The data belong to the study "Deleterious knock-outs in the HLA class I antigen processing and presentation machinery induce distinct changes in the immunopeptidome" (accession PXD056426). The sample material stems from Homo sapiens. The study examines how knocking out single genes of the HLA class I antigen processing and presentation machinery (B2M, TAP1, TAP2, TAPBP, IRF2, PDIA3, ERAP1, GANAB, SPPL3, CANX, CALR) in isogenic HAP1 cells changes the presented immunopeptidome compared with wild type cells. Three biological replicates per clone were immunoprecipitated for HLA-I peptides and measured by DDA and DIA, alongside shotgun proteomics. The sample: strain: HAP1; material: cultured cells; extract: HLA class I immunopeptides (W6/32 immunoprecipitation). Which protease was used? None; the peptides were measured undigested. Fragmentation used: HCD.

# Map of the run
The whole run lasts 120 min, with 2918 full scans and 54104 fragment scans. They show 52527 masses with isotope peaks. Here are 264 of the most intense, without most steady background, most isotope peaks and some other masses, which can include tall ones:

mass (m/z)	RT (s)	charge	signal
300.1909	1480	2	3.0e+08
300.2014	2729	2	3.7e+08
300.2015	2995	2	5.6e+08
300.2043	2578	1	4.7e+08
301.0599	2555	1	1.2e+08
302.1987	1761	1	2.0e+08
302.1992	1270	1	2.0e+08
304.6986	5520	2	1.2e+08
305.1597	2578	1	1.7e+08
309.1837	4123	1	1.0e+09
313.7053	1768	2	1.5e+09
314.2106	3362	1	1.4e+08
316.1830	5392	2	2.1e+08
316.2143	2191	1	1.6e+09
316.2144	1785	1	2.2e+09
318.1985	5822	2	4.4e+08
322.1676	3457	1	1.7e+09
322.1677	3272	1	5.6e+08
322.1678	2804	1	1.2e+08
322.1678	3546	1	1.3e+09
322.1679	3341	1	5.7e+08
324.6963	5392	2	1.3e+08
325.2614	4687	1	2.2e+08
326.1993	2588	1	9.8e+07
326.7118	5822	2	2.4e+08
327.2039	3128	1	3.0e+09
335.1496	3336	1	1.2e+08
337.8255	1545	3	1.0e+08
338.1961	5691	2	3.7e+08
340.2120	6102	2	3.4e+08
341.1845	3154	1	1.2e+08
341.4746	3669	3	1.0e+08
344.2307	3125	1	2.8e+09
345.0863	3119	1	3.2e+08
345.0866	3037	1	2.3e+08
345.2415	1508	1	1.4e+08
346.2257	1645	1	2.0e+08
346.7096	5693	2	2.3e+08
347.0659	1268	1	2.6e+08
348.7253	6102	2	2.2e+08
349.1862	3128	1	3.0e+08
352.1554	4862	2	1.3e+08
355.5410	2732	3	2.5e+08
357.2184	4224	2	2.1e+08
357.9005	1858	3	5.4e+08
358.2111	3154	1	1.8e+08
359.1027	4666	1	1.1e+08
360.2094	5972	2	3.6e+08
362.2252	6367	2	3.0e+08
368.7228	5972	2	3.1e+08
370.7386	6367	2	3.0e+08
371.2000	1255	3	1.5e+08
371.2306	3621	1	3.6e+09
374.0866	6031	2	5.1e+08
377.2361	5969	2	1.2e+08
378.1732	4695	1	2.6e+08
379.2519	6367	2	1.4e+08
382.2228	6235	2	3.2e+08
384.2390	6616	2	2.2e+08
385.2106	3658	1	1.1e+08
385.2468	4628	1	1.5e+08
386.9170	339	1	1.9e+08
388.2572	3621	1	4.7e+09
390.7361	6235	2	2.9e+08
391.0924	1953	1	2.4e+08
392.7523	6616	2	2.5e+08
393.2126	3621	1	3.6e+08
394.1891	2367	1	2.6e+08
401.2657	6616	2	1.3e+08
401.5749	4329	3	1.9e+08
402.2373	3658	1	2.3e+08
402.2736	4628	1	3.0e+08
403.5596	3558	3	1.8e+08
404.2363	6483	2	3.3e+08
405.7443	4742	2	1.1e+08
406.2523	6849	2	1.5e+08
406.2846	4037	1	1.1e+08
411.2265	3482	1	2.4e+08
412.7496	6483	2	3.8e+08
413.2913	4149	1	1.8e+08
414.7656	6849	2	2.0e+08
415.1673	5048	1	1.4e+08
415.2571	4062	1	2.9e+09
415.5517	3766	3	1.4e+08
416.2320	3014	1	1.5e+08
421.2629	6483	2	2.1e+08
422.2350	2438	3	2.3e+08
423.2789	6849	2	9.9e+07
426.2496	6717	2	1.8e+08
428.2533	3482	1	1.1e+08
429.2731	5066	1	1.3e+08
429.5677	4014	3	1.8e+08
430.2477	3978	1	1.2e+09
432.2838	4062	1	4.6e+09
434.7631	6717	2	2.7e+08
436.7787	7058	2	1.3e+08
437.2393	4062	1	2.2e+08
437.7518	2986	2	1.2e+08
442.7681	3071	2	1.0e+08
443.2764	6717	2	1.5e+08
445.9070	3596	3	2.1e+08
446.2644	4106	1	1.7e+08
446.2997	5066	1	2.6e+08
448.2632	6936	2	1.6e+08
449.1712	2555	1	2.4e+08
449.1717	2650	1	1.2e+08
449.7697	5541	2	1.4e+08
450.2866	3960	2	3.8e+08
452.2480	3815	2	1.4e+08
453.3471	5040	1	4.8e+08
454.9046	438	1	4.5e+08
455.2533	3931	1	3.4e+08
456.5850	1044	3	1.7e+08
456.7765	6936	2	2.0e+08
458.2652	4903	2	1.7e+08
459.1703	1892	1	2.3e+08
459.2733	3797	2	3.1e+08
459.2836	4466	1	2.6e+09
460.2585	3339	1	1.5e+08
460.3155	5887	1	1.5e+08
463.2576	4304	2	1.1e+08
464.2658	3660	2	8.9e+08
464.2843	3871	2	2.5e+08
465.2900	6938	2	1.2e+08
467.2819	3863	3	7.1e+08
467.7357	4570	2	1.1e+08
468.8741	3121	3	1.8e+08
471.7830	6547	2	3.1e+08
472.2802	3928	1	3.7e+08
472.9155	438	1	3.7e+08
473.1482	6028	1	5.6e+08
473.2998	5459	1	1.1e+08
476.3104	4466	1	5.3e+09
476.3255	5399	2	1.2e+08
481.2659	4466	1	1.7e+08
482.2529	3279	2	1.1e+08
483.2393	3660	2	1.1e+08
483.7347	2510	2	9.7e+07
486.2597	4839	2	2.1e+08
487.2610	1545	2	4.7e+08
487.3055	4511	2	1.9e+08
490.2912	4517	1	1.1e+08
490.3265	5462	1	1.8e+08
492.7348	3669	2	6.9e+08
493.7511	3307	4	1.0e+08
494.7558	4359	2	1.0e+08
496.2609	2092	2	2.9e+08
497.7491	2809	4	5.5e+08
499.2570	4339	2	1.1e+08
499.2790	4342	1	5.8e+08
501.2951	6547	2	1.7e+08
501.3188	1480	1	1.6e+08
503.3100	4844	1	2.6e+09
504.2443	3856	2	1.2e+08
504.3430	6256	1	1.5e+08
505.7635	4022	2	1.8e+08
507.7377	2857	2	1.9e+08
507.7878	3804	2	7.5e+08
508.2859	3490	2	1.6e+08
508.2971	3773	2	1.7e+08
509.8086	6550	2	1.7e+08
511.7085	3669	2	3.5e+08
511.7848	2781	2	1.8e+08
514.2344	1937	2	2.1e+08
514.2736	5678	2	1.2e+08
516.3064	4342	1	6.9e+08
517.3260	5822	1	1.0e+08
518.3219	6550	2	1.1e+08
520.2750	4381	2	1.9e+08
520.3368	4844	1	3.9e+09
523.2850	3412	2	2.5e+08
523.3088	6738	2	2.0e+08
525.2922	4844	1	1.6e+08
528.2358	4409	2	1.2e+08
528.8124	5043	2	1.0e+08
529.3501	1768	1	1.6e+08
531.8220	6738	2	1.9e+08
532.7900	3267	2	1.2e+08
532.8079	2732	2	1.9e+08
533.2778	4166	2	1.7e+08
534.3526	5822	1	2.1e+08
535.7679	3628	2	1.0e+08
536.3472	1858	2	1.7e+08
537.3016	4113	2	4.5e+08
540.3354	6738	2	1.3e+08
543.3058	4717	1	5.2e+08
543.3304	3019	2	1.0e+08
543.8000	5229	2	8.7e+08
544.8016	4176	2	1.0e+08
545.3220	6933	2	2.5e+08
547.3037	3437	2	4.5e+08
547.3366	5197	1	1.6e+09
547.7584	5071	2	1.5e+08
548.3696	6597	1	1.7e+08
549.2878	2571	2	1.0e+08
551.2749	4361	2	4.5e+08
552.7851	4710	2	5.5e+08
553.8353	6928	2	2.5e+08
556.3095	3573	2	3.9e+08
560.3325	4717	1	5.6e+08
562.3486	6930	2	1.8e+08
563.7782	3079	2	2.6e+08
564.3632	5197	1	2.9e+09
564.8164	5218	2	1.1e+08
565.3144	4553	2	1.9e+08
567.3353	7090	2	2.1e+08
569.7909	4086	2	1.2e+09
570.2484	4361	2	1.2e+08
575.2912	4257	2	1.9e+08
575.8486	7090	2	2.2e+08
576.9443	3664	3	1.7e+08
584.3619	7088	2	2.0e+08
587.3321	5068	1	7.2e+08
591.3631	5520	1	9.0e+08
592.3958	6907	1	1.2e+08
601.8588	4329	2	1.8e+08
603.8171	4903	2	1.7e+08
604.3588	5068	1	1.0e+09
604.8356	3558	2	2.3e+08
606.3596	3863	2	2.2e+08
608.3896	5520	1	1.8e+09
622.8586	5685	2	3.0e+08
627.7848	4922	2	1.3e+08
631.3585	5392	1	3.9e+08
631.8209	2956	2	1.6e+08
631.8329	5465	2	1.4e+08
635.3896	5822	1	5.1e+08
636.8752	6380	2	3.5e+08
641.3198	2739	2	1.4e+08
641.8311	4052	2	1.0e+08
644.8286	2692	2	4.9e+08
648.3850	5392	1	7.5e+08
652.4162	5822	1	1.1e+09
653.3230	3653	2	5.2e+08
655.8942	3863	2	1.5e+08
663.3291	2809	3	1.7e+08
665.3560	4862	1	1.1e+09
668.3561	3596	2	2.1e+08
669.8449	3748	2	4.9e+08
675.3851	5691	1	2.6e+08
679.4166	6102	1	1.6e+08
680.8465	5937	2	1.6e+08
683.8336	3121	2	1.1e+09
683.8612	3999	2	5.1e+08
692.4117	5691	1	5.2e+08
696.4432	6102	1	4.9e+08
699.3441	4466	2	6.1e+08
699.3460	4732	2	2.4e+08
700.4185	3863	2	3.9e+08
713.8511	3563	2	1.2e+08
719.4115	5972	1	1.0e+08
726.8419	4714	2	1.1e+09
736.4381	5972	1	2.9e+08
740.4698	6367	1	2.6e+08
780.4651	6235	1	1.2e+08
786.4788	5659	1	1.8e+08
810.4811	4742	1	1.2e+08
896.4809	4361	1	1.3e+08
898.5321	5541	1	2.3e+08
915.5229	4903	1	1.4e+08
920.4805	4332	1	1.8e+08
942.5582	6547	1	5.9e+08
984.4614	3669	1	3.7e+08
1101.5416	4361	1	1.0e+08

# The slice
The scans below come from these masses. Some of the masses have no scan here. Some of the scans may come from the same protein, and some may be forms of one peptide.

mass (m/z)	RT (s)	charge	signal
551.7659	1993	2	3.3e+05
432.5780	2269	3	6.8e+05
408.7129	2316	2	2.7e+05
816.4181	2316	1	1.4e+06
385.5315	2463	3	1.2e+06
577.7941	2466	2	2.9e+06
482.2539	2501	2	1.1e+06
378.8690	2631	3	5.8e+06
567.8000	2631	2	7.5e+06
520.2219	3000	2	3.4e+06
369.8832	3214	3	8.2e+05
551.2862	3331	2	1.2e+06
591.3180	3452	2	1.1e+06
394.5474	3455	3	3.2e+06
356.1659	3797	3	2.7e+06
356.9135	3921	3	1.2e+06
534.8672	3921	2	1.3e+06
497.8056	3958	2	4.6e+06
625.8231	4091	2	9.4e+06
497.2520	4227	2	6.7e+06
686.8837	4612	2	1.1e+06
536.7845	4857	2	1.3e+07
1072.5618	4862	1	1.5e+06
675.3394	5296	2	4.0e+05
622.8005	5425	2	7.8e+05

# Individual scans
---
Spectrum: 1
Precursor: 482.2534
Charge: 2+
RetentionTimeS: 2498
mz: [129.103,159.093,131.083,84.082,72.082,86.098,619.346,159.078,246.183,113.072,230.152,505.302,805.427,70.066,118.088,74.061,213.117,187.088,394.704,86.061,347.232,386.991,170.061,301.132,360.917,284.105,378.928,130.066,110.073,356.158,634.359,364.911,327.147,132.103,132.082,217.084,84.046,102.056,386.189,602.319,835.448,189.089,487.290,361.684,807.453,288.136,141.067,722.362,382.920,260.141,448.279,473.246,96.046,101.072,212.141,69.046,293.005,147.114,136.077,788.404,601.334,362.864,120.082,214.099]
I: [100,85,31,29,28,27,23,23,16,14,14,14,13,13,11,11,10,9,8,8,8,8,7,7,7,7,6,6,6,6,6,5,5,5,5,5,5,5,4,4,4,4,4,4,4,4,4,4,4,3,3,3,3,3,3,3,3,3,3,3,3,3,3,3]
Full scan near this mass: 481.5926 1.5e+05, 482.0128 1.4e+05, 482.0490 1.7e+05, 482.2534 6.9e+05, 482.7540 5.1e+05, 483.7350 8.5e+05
Peak assignments: 72.082 = imm V | 74.061 = imm T | 84.082 = imm K-NH3 | 118.088 = y_1+ | 131.083 = a_2+ | 141.067 = b_2-H2O+ | 159.078 = b_2+ | 159.093 = imm W | 212.141 = int. TK-H2O | 230.152 = int. TK | 246.183 = y_2+ | 260.141 = int. TW-CO | 288.136 = int. TW | 301.132 = int. WN | 327.147 = b_3-H2O+ | 347.232 = y_3+ | 394.704 = y_7-NH3++ | 448.279 = y_4+ | 473.246 = prec-H2O++ | 487.290 = y_5-H2O+ | 505.302 = y_5+ | 601.334 = y_6-H2O+ | 602.319 = y_6-NH3+ | 619.346 = y_6+ | 788.404 = y_7-NH3+ | 805.427 = y_7+
Top hit: GTWNGTTKV (99%)

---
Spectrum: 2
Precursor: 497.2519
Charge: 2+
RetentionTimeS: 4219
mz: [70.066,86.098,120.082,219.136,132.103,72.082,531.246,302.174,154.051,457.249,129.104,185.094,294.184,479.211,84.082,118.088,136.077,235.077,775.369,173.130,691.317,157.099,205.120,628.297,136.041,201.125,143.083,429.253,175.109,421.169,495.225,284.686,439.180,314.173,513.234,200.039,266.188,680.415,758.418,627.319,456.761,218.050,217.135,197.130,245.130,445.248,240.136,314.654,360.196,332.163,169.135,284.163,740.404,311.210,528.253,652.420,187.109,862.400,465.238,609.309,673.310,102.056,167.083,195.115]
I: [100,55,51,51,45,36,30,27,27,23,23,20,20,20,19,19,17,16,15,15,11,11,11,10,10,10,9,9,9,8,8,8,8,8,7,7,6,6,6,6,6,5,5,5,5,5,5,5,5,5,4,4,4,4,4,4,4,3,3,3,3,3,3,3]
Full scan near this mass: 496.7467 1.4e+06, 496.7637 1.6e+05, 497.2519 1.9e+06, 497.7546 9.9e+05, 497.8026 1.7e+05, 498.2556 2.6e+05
Peak assignments: 70.066 = imm P | 84.082 = imm K-NH3 | 86.098 = imm L/I | 102.056 = imm E | 120.082 = imm F | 132.103 = y_1+ | 201.125 = y_2-H2O+ | 217.135 = int. PF-CO | 219.136 = y_2+ | 240.136 = b_2-H2O+ | 245.130 = int. PF | 314.654 = b_6++ | 332.163 = int. PFS | 445.248 = y_4-H2O+ | 513.234 = b_5-H2O+ | 531.246 = b_5+ | 628.297 = b_6+ | 775.369 = b_7+ | 862.400 = b_8+
Top hit: KEASDPFSL (99%)
Probable second peptide in the scan: SM[Oxidation]PPVYPSV (2+, m/z 496.75): 118.088 = y_1+ | 205.120 = y_2+ | 235.077 = b_2+ | 302.174 = y_3+ | 465.238 = y_4+ | 528.253 = b_5+ | 691.317 = b_6+ | 758.418 = y_7+

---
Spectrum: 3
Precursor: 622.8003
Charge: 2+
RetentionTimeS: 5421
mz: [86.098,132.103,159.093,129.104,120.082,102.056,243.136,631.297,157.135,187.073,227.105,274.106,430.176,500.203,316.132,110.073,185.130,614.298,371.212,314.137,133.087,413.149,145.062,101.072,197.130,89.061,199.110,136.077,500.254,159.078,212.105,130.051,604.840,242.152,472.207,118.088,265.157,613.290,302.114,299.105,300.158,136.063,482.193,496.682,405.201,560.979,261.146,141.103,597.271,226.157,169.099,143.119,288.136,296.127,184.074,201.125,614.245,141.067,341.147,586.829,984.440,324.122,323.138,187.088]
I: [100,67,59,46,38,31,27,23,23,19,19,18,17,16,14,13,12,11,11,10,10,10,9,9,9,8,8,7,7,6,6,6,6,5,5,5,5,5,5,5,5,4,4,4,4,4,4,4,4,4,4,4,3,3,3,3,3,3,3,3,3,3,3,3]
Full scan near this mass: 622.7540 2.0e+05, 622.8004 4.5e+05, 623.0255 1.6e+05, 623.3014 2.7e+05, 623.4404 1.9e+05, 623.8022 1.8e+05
Peak assignments: 86.098 = imm L/I | 102.056 = imm E | 132.103 = y_1+ | 145.062 = int. SG | 157.135 = a_2+ | 159.078 = int. GE-CO | 159.093 = imm W | 185.130 = b_2+ | 187.073 = int. GE | 199.110 = int. PE-CO | 212.105 = int. NP | 227.105 = int. PE | 243.136 = y_2-H2O+ | 261.146 = y_2+ | 274.106 = int. ESG | 288.136 = int. WE-CO | 296.127 = int. PES-H2O | 300.158 = y_3-H2O+ | 314.137 = int. PES | 316.132 = int. WE | 323.138 = int. ENP-H2O | 341.147 = int. ENP | 371.212 = b_3+ | 405.201 = y_4+ | 430.176 = int. WEN | 500.203 = int. PESGE | 500.254 = b_4+ | 597.271 = b_5-NH3+ | 613.290 = y_6-H2O+ | 614.298 = b_5+ | 631.297 = y_6+
Top hit: ALWENPESGEL (99%)

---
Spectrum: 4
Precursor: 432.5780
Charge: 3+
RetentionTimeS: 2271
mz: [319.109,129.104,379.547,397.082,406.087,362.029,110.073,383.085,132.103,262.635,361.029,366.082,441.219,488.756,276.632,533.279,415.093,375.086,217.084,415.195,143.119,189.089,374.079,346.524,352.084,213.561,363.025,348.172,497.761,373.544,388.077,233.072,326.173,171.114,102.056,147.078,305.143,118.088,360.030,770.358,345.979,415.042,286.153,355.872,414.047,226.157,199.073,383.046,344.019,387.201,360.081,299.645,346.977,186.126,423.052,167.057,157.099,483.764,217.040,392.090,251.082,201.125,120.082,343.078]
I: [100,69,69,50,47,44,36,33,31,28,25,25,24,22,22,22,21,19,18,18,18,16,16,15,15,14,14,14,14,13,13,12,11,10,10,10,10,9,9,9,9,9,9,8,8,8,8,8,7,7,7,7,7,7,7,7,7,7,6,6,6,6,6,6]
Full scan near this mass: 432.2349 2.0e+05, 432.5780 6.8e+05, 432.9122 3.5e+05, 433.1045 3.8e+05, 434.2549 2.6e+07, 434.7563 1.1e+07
Peak assignments: 102.056 = imm E | 110.073 = imm H | 132.103 = y_1+ | 276.632 = b_4++ | 286.153 = b_2+ | 305.143 = b_5++ | 387.201 = a_3+ | 415.195 = b_3+ | 441.219 = b_8++ | 488.756 = b_9-H2O++ | 497.761 = b_9++ | 533.279 = b_10++
Top hit: REEHGSGKIAVI (99%)

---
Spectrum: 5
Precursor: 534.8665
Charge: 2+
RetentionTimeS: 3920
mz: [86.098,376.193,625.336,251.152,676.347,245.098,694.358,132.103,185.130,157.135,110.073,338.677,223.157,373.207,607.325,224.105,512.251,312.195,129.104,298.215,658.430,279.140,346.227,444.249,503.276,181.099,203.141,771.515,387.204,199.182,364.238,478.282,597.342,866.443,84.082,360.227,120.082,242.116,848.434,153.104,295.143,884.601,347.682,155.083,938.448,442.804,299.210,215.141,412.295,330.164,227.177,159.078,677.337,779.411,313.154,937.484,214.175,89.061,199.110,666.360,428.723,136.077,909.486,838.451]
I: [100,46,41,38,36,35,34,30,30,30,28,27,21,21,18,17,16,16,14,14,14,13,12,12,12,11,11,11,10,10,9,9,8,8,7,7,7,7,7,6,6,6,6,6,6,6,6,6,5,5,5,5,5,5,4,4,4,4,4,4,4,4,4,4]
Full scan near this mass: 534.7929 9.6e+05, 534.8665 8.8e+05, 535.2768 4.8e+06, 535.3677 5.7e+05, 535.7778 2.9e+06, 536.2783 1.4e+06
Peak assignments: 84.082 = imm K-NH3 | 86.098 = imm L/I | 157.135 = a_2+ | 185.130 = b_2+ | 298.215 = b_3+ | 299.210 = int. LGK | 360.227 = y_3+ | 412.295 = int. ILGK | 442.804 = y_8++ | 658.430 = y_6+ | 771.515 = y_7+ | 884.601 = y_8+
Top hit: ALILGKIKNV (90%)
Probable second peptide in the scan: HLLNESPM[Oxidation]L (2+, m/z 535.28): 132.103 = y_1+ | 251.152 = b_2+ | 279.140 = y_2+ | 364.238 = b_3+ | 376.193 = y_3+ | 478.282 = b_4+ | 607.325 = b_5+ | 694.358 = b_6+ | 938.448 = b_8+

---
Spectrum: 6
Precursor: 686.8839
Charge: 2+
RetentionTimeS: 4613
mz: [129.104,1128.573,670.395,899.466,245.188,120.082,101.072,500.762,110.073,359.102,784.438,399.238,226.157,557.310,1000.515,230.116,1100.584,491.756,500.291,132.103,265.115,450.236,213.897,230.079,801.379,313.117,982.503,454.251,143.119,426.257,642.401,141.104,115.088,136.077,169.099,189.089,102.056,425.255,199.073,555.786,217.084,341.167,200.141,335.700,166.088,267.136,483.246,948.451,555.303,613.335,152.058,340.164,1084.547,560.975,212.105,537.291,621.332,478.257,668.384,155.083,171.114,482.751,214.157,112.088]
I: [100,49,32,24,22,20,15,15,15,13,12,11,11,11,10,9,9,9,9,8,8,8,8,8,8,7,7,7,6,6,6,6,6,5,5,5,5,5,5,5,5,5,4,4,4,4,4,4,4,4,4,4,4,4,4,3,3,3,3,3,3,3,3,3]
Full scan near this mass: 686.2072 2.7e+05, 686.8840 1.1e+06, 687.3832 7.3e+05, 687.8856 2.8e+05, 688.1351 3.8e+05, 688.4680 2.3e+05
Peak assignments: 101.072 = imm Q | 102.056 = imm E | 112.088 = imm R-NH3 | 132.103 = y_1+ | 245.188 = y_2+ | 335.700 = b_6++ | 399.238 = b_3+ | 450.236 = b_8++ | 491.756 = b_9-H2O++ | 500.291 = b_4+ | 500.762 = b_9++ | 555.786 = b_10-H2O++ | 557.310 = b_5+ | 621.332 = b_11++ | 642.401 = a_6+ | 670.395 = b_6+ | 784.438 = b_7+ | 899.466 = b_8+ | 982.503 = b_9-H2O+ | 1000.515 = b_9+ | 1100.584 = a_10+ | 1128.573 = b_10+
Top hit: REITGINDTQIL (99%)

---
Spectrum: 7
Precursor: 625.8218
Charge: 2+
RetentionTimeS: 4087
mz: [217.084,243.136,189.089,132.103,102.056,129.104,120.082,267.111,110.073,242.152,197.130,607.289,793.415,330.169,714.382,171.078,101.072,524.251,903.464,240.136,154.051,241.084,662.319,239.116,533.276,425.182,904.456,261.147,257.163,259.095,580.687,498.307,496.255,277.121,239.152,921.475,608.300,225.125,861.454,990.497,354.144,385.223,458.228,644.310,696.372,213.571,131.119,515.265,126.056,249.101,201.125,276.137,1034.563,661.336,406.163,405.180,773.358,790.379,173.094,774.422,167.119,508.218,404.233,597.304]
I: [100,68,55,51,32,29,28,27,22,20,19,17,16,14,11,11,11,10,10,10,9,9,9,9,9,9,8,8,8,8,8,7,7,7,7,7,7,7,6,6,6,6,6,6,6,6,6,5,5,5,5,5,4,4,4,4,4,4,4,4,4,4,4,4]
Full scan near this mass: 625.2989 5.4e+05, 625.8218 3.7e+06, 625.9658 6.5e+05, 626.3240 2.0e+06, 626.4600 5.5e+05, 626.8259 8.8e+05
Peak assignments: 101.072 = imm Q | 102.056 = imm E | 120.082 = imm F | 132.103 = y_1+ | 189.089 = a_2+ | 217.084 = b_2+ | 241.084 = int. EE-H2O | 242.152 = int. IQ | 243.136 = y_2-H2O+ | 257.163 = int. QK | 259.095 = int. EE | 261.147 = y_2+ | 276.137 = int. QF | 277.121 = int. FE | 330.169 = b_3+ | 385.223 = int. QKQ | 404.233 = int. KQF | 405.180 = int. QFE | 406.163 = int. FEE | 458.228 = b_4+ | 498.307 = int. IQKQ | 533.276 = int. KQFE | 696.372 = b_6-H2O+ | 714.382 = b_6+ | 793.415 = y_6+ | 861.454 = b_7+ | 903.464 = y_7-H2O+ | 904.456 = y_7-NH3+ | 921.475 = y_7+ | 990.497 = b_8+ | 1034.563 = y_8+
Top hit: SEIQKQFEEL (99%)

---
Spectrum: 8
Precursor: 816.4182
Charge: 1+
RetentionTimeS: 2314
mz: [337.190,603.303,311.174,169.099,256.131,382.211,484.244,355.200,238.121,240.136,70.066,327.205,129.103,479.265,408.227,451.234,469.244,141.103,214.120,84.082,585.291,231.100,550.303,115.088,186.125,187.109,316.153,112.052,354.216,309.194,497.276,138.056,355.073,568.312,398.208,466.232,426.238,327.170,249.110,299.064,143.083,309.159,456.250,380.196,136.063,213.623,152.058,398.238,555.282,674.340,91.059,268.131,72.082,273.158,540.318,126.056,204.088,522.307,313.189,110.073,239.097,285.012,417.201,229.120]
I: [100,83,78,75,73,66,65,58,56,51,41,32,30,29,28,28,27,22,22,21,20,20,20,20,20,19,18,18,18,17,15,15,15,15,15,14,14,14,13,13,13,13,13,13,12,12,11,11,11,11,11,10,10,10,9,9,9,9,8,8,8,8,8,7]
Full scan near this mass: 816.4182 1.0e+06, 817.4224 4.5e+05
Peak assignments: 70.066 = imm P | 72.082 = imm V | 115.088 = a_2+ | 143.083 = b_2+ | 186.125 = a_3+ | 214.120 = b_3+ | 231.100 = y_2-H2O+ | 238.121 = int. PAS-H2O | 240.136 = int. AAP | 249.110 = y_2+ | 256.131 = int. PAS | 311.174 = b_4+ | 316.153 = int. SVE | 327.170 = int. APAS | 354.216 = a_5+ | 355.200 = int. PASV | 382.211 = b_5+ | 417.201 = y_4-H2O+ | 451.234 = b_6-H2O+ | 469.244 = b_6+ | 484.244 = int. PASVE | 540.318 = a_7+ | 550.303 = b_7-H2O+ | 568.312 = b_7+ | 585.291 = y_6-H2O+ | 603.303 = y_6+ | 674.340 = y_7+
Top hit: AAAPASVET (99%)

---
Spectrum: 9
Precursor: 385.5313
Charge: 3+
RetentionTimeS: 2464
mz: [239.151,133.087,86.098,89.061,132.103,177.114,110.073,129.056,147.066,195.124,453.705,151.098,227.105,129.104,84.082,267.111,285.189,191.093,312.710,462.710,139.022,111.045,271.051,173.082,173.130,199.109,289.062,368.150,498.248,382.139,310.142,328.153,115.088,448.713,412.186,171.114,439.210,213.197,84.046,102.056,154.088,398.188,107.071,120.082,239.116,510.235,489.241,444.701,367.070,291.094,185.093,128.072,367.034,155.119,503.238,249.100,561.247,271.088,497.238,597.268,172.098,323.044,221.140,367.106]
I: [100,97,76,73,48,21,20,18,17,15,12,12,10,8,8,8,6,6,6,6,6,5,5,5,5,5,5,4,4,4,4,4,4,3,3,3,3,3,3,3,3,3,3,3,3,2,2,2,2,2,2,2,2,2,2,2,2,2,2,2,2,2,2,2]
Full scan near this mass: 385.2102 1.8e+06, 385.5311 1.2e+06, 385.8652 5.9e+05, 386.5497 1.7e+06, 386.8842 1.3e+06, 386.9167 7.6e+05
Peak assignments: 84.046 = imm E-H2O | 84.082 = imm K-NH3 | 86.098 = imm L/I | 102.056 = imm E | 110.073 = imm H | 132.103 = y_1+ | 239.116 = a_2+ | 249.100 = b_2-H2O+ | 267.111 = b_2+ | 310.142 = int. PET-H2O | 328.153 = int. PET | 382.139 = b_3+ | 412.186 = b_7++ | 453.705 = b_8-H2O++ | 462.710 = b_8++ | 503.238 = b_9-H2O++ | 510.235 = b_4+ | 597.268 = b_5+
Top hit: HEDKSPETVL (99%)

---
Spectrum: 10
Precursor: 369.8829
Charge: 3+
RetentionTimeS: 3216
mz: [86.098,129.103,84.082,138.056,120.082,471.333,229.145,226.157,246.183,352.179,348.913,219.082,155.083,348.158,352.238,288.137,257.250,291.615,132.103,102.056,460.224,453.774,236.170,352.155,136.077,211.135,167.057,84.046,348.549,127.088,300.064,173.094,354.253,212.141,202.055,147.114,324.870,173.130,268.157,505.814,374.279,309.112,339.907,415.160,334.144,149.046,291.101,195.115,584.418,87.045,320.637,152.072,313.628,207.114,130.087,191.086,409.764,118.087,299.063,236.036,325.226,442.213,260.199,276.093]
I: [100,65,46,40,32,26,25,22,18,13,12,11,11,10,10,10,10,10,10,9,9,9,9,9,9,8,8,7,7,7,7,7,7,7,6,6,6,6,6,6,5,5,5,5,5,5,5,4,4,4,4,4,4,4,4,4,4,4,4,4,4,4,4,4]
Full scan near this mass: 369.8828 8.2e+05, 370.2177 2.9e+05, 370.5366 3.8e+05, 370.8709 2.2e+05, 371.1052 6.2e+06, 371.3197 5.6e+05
Peak assignments: 84.082 = imm K-NH3 | 86.098 = imm L/I | 118.087 = y_1+ | 120.082 = imm F | 155.083 = b_2-CH4SO+ | 191.086 = a_2+ | 219.082 = b_2+ | 236.170 = y_4++ | 246.183 = y_2+ | 348.549 = prec-CH4SO+++ | 354.253 = int. PKK | 374.279 = y_3+ | 409.764 = y_7++ | 460.224 = b_5-CH4SO+ | 471.333 = y_4+ | 584.418 = y_5+
Top hit: AM[Oxidation]ASFLPKKV (99%)

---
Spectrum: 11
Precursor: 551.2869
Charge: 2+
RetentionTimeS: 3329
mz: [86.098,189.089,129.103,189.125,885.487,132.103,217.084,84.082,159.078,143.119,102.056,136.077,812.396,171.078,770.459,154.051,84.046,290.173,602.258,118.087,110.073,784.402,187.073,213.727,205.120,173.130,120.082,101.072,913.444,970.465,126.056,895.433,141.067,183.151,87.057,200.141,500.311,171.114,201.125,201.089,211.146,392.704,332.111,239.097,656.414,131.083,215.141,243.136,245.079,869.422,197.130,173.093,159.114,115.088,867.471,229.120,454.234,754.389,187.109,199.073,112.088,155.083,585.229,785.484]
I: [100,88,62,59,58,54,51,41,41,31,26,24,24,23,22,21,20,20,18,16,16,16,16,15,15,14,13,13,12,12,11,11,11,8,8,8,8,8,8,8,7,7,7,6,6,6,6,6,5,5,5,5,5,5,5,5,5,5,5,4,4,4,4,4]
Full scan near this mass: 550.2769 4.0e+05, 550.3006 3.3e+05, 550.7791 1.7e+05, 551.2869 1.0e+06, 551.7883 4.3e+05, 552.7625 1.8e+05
Peak assignments: 84.046 = imm E-H2O | 86.098 = imm L/I | 87.057 = imm N | 102.056 = imm E | 112.088 = imm R-NH3 | 131.083 = int. TG-CO | 132.103 = y_1+ | 141.067 = int. TG-H2O | 159.078 = int. TG | 171.114 = y_2-H2O+ | 183.151 = int. PL-CO | 189.089 = a_2+ | 189.125 = y_2+ | 197.130 = int. LT-H2O | 199.073 = b_2-H2O+ | 211.146 = int. PL | 215.141 = int. LT | 217.084 = b_2+ | 245.079 = int. ED | 290.173 = y_3+ | 332.111 = b_3+ | 500.311 = y_5+ | 585.229 = b_5-NH3+ | 602.258 = b_5+ | 656.414 = y_6+ | 770.459 = y_7+ | 784.402 = a_7+ | 812.396 = b_7+ | 867.471 = y_8-H2O+ | 885.487 = y_8+ | 895.433 = b_8-H2O+ | 913.444 = b_8+ | 970.465 = b_9+
Top hit: SEDNRPLTGL (99%)

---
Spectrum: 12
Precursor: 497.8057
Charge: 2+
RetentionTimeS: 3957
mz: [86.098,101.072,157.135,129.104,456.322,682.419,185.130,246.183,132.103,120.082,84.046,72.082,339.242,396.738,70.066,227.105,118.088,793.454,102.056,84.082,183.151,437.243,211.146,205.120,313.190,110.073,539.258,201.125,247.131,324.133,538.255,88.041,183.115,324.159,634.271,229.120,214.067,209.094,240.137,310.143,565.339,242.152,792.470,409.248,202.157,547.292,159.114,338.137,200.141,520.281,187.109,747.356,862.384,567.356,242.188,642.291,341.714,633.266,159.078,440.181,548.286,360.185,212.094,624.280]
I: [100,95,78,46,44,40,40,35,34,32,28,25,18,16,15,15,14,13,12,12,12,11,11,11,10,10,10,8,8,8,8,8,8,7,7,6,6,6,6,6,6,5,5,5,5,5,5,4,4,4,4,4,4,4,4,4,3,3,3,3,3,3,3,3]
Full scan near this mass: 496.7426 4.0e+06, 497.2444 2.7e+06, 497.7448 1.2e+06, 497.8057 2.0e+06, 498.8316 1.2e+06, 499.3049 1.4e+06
Peak assignments: 70.066 = imm P | 72.082 = imm V | 84.046 = imm E-H2O | 84.082 = imm K-NH3 | 86.098 = imm L/I | 101.072 = imm Q | 102.056 = imm E | 118.088 = y_1+ | 157.135 = a_2+ | 183.151 = int. PI-CO | 185.130 = b_2+ | 209.094 = int. PE-H2O | 211.146 = int. PI | 227.105 = int. PE | 242.152 = int. LQ | 242.188 = int. IK | 246.183 = y_2+ | 313.190 = b_3+ | 324.159 = int. PEP | 339.242 = int. PIK | 341.714 = y_6++ | 396.738 = y_7-H2O++ | 437.243 = int. PEPI | 456.322 = y_4+ | 565.339 = int. PEPIK | 567.356 = y_5-H2O+ | 682.419 = y_6+ | 792.470 = y_7-H2O+ | 793.454 = y_7-NH3+
Top hit: ALQPEPIKV (99%)

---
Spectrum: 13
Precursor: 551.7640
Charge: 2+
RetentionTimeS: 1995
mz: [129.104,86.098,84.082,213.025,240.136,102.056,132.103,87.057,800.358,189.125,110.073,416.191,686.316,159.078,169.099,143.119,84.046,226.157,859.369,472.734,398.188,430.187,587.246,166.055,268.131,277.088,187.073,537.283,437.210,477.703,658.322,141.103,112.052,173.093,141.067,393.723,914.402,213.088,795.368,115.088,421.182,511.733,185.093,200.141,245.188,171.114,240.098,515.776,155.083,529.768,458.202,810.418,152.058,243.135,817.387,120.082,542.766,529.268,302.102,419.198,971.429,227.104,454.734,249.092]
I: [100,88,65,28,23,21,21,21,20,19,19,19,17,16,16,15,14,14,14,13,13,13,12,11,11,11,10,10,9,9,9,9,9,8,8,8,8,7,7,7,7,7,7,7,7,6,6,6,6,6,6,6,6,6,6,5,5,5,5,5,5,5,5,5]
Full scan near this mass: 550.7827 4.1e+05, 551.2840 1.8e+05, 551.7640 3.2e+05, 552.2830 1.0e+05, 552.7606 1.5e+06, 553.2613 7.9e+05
Peak assignments: 84.046 = imm E-H2O | 86.098 = imm L/I | 87.057 = imm N | 102.056 = imm E | 132.103 = y_1+ | 159.078 = a_2+ | 171.114 = y_2-H2O+ | 187.073 = b_2+ | 189.125 = y_2+ | 302.102 = b_3+ | 458.202 = b_4+ | 477.703 = b_9-NH3++ | 542.766 = prec-H2O++ | 587.246 = b_5+ | 658.322 = a_6+ | 686.316 = b_6+ | 800.358 = b_7+ | 914.402 = b_8+ | 971.429 = b_9+
Top hit: GEDREVNNGL (99%)

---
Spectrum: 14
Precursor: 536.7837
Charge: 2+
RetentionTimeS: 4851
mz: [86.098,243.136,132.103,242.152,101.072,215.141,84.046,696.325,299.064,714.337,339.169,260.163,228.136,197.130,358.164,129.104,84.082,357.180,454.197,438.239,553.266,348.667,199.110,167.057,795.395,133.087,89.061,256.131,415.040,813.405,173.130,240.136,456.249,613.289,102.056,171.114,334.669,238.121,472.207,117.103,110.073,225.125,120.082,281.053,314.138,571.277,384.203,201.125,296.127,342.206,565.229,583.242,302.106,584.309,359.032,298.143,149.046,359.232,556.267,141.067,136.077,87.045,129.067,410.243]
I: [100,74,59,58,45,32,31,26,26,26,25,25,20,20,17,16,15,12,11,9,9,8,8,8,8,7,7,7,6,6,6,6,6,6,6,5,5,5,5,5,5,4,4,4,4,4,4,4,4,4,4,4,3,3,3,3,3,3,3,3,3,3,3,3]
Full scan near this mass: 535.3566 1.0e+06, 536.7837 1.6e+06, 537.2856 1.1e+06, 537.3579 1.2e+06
Peak assignments: 84.046 = imm E-H2O | 86.098 = imm L/I | 101.072 = imm Q | 102.056 = imm E | 132.103 = y_1+ | 171.114 = int. PT-CO | 173.130 = int. TV-CO | 199.110 = int. PT | 201.125 = int. TV | 215.141 = a_2+ | 225.125 = b_2-H2O+ | 228.136 = int. VQ | 238.121 = int. PTG-H2O | 242.152 = y_2-H2O+ | 243.136 = b_2+ | 256.131 = int. PTG | 260.163 = y_2+ | 296.127 = int. DPT-H2O | 314.138 = int. DPT | 342.206 = y_3-NH3+ | 357.180 = int. PTGT | 358.164 = b_3+ | 359.232 = y_3+ | 456.249 = int. PTGTV | 556.267 = b_5+ | 584.309 = int. PTGTVQ | 613.289 = b_6+ | 696.325 = b_7-H2O+ | 714.337 = b_7+ | 795.395 = b_8-H2O+ | 813.405 = b_8+
Top hit: LEDPTGTVQL (98%)

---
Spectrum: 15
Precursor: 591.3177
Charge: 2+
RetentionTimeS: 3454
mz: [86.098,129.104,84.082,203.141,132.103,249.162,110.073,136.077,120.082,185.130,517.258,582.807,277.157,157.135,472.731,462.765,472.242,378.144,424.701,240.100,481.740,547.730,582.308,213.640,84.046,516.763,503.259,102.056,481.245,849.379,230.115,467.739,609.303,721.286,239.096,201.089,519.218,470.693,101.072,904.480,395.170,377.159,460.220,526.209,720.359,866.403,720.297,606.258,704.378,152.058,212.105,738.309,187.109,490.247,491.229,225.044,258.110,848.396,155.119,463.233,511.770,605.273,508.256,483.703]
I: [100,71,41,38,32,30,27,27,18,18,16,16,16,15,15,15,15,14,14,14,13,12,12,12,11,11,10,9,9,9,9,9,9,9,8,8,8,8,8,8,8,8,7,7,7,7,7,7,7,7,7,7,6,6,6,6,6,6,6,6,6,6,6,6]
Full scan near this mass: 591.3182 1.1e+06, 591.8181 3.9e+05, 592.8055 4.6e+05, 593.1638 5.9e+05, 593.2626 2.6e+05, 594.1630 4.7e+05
Peak assignments: 84.046 = imm E-H2O | 84.082 = imm K-NH3 | 86.098 = imm L/I | 101.072 = a_1+ | 102.056 = imm E | 110.073 = imm H | 132.103 = y_1+ | 185.130 = y_2-H2O+ | 203.141 = y_2+ | 230.115 = a_2+ | 240.100 = b_2-H2O+ | 258.110 = b_2+ | 377.159 = b_3-H2O+ | 378.144 = b_3-NH3+ | 395.170 = b_3+ | 424.701 = b_7-H2O++ | 462.765 = y_8++ | 472.242 = int. IDDK | 481.245 = b_8-H2O++ | 481.740 = b_8-NH3++ | 490.247 = b_8++ | 491.229 = b_4-NH3+ | 508.256 = b_4+ | 516.763 = b_9-H2O++ | 517.258 = b_9-NH3++ | 582.308 = prec-H2O++ | 582.807 = prec-NH3++ | 605.273 = b_5-H2O+ | 606.258 = b_5-NH3+ | 720.297 = b_6-H2O+ | 721.286 = b_6-NH3+ | 738.309 = b_6+ | 848.396 = b_7-H2O+ | 849.379 = b_7-NH3+ | 866.403 = b_7+
Top hit: QEHIDDKIAL (99%)

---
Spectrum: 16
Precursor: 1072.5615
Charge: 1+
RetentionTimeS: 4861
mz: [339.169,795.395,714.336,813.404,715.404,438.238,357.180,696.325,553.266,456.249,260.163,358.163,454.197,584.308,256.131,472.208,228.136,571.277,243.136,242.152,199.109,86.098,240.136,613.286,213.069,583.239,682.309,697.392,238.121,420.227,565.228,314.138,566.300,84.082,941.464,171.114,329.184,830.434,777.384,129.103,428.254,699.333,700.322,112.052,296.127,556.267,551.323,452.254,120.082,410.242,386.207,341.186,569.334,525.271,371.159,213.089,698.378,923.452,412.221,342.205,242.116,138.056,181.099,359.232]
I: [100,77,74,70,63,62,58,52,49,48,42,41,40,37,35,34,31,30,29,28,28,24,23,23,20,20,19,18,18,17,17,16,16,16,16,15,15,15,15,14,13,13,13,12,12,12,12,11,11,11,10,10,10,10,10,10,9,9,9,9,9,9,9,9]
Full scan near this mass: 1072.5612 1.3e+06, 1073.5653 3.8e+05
Same neutral mass as scan 14, in a different charge state and at about the same time. Recurring here: that scan's b_2+, b_3+, b_5+, b_6+, b_7+, b_8+, y_2+ and y_3+.
Peak assignments: 86.098 = imm L/I | 238.121 = int. PTG-H2O | 242.152 = y_2-H2O+ | 243.136 = b_2+ | 256.131 = int. PTG | 260.163 = y_2+ | 296.127 = int. DPT-H2O | 314.138 = int. DPT | 329.184 = int. TVQ | 357.180 = int. PTGT | 358.163 = b_3+ | 359.232 = y_3+ | 371.159 = int. DPTG | 386.207 = int. GTVQ | 456.249 = int. PTGTV | 556.267 = b_5+ | 584.308 = int. PTGTVQ | 613.286 = b_6+ | 696.325 = b_7-H2O+ | 697.392 = y_7-H2O+ | 698.378 = y_7-NH3+ | 714.336 = b_7+ | 715.404 = y_7+ | 795.395 = b_8-H2O+ | 813.404 = b_8+ | 830.434 = y_8+ | 923.452 = b_9-H2O+ | 941.464 = b_9+
Top hit: LEDPTGTVQL (99%)

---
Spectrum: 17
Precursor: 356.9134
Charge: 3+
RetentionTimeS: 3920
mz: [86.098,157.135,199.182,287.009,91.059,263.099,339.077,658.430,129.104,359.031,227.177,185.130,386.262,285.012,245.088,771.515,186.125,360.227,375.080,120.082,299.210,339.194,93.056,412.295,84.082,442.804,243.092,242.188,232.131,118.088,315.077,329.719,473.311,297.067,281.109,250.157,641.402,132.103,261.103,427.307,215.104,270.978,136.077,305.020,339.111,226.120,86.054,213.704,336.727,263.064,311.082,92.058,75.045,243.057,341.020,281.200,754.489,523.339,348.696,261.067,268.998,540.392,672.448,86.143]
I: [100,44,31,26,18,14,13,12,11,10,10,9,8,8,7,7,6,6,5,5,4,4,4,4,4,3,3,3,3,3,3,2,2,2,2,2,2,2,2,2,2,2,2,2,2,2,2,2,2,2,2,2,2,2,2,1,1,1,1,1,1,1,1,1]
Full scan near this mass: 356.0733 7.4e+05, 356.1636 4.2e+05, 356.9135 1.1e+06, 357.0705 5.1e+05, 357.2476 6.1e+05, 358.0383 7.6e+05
The same neutral mass as scan 5, at another charge and at about the same time. The peaks in common include that scan's b_2+, y_3+, y_6+, y_7+ and y_8++.
Peak assignments: 84.082 = imm K-NH3 | 86.098 = imm L/I | 118.088 = y_1+ | 157.135 = a_2+ | 185.130 = b_2+ | 186.125 = int. GK | 199.182 = int. LI-CO | 215.104 = y_2-NH3+ | 227.177 = int. LI | 232.131 = y_2+ | 242.188 = int. KI | 299.210 = int. LGK | 329.719 = y_6++ | 360.227 = y_3+ | 386.262 = y_7++ | 412.295 = int. ILGK | 427.307 = int. GKIK | 442.804 = y_8++ | 473.311 = y_4+ | 641.402 = y_6-NH3+ | 658.430 = y_6+ | 754.489 = y_7-NH3+ | 771.515 = y_7+
Top hit: ALILGKIKNV (99%)

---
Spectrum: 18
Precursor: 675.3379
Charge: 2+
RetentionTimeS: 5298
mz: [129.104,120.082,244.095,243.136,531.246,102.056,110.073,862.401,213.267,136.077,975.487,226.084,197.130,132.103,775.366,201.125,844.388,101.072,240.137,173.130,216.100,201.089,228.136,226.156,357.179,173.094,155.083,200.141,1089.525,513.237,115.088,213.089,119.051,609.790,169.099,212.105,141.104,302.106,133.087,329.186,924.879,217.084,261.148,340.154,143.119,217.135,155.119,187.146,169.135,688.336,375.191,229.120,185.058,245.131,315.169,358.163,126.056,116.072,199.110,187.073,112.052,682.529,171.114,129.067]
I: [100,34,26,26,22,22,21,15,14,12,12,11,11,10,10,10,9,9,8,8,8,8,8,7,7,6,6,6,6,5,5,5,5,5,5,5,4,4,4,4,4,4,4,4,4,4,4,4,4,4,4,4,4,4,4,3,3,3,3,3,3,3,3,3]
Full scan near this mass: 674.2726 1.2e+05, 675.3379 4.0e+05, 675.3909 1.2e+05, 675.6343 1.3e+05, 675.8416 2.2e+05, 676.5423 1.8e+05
Compared with scan 2, this peptide measures about 356.17 Da heavier. Recurring here: scan 2's b_5+, b_7+, b_8+ and y_1+.
Peak assignments: 102.056 = imm E | 120.082 = imm F | 132.103 = y_1+ | 240.137 = b_2-H2O+ | 243.136 = y_2-H2O+ | 261.148 = y_2+ | 315.169 = int. SLN | 329.186 = b_3+ | 357.179 = y_3-H2O+ | 358.163 = y_3-NH3+ | 375.191 = y_3+ | 513.237 = b_5-H2O+ | 531.246 = b_5+ | 609.790 = b_11++ | 688.336 = int. PFSLNE | 775.366 = b_7+ | 844.388 = b_8-H2O+ | 862.401 = b_8+ | 975.487 = b_9+ | 1089.525 = b_10+
Top hit: KEASDPFSLNEL (99%)

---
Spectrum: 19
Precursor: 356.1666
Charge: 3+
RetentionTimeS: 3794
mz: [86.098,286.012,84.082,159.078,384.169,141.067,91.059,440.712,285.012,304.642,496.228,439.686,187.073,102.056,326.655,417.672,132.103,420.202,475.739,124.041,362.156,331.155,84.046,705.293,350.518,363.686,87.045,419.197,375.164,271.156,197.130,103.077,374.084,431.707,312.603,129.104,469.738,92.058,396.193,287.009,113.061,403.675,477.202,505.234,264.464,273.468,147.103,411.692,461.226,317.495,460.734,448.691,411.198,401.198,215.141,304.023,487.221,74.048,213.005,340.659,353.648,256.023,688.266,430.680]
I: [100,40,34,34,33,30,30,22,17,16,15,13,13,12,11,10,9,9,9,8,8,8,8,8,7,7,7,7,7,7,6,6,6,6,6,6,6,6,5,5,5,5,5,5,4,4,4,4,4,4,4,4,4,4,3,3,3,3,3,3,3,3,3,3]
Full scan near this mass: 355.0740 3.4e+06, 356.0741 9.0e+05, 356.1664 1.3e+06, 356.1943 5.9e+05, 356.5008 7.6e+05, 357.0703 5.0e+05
Peak assignments: 84.046 = imm E-H2O | 86.098 = imm L/I | 102.056 = imm E | 132.103 = y_1+ | 197.130 = b_2-H2O+ | 215.141 = b_2+ | 461.226 = y_4+ | 705.293 = y_6-H2O+
Top hit: TLEDM[Oxidation]NSQL (90%)

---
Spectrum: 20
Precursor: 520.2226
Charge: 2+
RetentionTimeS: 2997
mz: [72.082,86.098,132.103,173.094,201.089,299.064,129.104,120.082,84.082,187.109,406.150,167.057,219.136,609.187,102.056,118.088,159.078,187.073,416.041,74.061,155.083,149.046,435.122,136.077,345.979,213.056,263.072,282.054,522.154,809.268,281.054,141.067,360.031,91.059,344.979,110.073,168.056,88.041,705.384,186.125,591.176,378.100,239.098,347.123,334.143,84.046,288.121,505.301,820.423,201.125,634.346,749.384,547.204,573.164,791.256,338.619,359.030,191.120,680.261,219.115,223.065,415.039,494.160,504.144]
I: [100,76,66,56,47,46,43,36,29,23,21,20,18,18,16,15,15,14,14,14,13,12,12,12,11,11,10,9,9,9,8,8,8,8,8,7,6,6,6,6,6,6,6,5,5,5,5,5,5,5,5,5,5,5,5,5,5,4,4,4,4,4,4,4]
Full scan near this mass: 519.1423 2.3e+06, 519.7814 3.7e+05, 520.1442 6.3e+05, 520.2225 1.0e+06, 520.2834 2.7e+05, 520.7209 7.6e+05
Peak assignments: 72.082 = imm V | 84.046 = imm E-H2O | 86.098 = imm L/I | 88.041 = imm D | 102.056 = imm E | 132.103 = y_1+ | 173.094 = a_2+ | 201.089 = b_2+ | 288.121 = b_3+ | 347.123 = int. SSGD | 378.100 = int. DM[Oxidation]D | 435.122 = int. GDM[Oxidation]D | 547.204 = b_6+ | 791.256 = b_8-H2O+ | 809.268 = b_8+
Top hit: AESSGDM[Oxidation]DVL (99%)

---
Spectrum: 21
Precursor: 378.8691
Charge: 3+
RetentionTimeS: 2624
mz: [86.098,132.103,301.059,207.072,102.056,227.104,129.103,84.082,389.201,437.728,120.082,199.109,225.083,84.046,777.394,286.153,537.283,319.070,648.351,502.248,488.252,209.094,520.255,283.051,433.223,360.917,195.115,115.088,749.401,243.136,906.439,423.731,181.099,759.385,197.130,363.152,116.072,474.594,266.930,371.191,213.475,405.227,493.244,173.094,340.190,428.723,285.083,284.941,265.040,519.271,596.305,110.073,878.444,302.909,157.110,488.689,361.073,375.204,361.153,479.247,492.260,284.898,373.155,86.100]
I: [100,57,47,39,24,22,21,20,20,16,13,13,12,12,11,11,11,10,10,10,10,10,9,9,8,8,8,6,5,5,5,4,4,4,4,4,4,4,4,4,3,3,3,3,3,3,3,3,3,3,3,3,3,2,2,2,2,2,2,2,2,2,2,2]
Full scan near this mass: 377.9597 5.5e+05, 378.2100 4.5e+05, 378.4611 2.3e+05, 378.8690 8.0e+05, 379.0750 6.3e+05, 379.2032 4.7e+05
Peak assignments: 84.046 = imm E-H2O | 84.082 = imm K-NH3 | 86.098 = imm L/I | 102.056 = imm E | 120.082 = imm F | 132.103 = y_1+ | 199.109 = int. EP-CO | 209.094 = int. EP-H2O | 227.104 = int. EP | 243.136 = y_2-H2O+ | 286.153 = b_2+ | 340.190 = y_3-H2O+ | 389.201 = b_6++ | 405.227 = a_3+ | 428.723 = b_7-H2O++ | 433.223 = b_3+ | 437.728 = b_7++ | 492.260 = a_4+ | 493.244 = b_8-H2O++ | 502.248 = b_8++ | 520.255 = b_4+ | 648.351 = b_5+ | 749.401 = a_6+ | 759.385 = b_6-H2O+ | 777.394 = b_6+
Top hit: REFSKEPEL (99%)

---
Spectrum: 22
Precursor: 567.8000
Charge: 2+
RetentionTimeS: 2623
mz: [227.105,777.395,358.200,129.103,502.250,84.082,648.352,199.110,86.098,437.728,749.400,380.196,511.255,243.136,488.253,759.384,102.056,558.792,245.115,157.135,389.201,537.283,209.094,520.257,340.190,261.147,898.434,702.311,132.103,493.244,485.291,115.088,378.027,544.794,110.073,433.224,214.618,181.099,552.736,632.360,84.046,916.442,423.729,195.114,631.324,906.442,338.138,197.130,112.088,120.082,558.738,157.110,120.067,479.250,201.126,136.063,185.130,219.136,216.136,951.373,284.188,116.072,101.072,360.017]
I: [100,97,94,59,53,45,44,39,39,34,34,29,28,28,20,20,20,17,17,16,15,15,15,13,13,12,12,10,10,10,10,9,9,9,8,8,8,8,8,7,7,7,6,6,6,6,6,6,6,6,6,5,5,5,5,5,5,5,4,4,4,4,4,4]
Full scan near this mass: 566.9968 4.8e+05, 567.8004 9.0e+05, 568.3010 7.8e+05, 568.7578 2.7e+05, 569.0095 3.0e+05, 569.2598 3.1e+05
The same neutral mass as scan 21, in a different charge state and at about the same time. The peaks in common include that scan's b_3+, b_4+, b_5+, b_6+, b_6++, b_7++, b_8++ and y_1+.
Peak assignments: 84.046 = imm E-H2O | 84.082 = imm K-NH3 | 86.098 = imm L/I | 102.056 = imm E | 112.088 = imm R-NH3 | 120.082 = imm F | 132.103 = y_1+ | 199.110 = int. EP-CO | 209.094 = int. EP-H2O | 216.136 = int. SK | 227.105 = int. EP | 243.136 = y_2-H2O+ | 261.147 = y_2+ | 340.190 = y_3-H2O+ | 358.200 = y_3+ | 380.196 = b_6-H2O++ | 389.201 = b_6++ | 433.224 = b_3+ | 437.728 = b_7++ | 493.244 = b_8-H2O++ | 502.250 = b_8++ | 520.257 = b_4+ | 558.792 = prec-H2O++ | 631.324 = b_5-NH3+ | 648.352 = b_5+ | 749.400 = a_6+ | 759.384 = b_6-H2O+ | 777.395 = b_6+
Top hit: REFSKEPEL (99%)

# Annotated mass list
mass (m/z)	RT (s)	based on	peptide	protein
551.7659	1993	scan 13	GEDREVNNGL	USP25
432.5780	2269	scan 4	REEHGSGKIAVI	ELP3
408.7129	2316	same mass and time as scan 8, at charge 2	AAAPASVET	ENAH
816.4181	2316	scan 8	AAAPASVET	ENAH
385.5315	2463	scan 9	HEDKSPETVL	USP25
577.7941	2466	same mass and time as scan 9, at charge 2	HEDKSPETVL	USP25
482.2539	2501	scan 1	GTWNGTTKV	YES1
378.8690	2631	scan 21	REFSKEPEL	INCENP
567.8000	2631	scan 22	REFSKEPEL	INCENP
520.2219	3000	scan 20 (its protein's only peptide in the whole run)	AESSGDM[Oxidation]DVL	POLB (rests on one peptide)
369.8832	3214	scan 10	AM[Oxidation]ASFLPKKV	PAAT
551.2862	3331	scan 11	SEDNRPLTGL	ENAH
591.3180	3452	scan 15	QEHIDDKIAL	PAAT
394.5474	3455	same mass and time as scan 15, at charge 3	QEHIDDKIAL	PAAT
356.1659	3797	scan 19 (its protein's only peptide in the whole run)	TLEDM[Oxidation]NSQL	COLEC12 (rests on one peptide)
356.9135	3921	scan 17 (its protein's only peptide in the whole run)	ALILGKIKNV	MTAP (rests on one peptide)
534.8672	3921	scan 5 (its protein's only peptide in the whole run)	ALILGKIKNV	MTAP (rests on one peptide)
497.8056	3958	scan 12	ALQPEPIKV	SORL1
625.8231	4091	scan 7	SEIQKQFEEL	NCAPG2
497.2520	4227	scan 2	KEASDPFSL	NCAPG2
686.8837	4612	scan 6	REITGINDTQIL	USP25
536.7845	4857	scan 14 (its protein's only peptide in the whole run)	LEDPTGTVQL	POLE2 (rests on one peptide)
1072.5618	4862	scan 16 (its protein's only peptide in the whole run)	LEDPTGTVQL	POLE2 (rests on one peptide)
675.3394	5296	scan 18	KEASDPFSLNEL	NCAPG2
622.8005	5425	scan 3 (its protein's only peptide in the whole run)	ALWENPESGEL	BAHD1 (rests on one peptide)

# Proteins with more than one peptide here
- Scans 2, 7 and 18: 3 peptides of Condensin-2 complex subunit G2 (NCAPG2, Q86XI2). These scans cover residues 27-38 and 372-381 of its 1143 residues.
- Scans 6, 9 and 13: 3 peptides of Ubiquitin carboxyl-terminal hydrolase 25 (USP25, Q9UHP3). These scans cover residues 25-36, 768-777 and 946-955 of its 1055 residues.
- Scans 8 and 11: 2 peptides of Protein enabled homolog (ENAH, Q8N8S7). These scans cover residues 267-275 and 383-392 of its 591 residues.
- Scans 10 and 15: 2 peptides of ATPase PAAT (PAAT, Q9H8K7). These scans cover residues 311-320 and 405-414 of its 445 residues.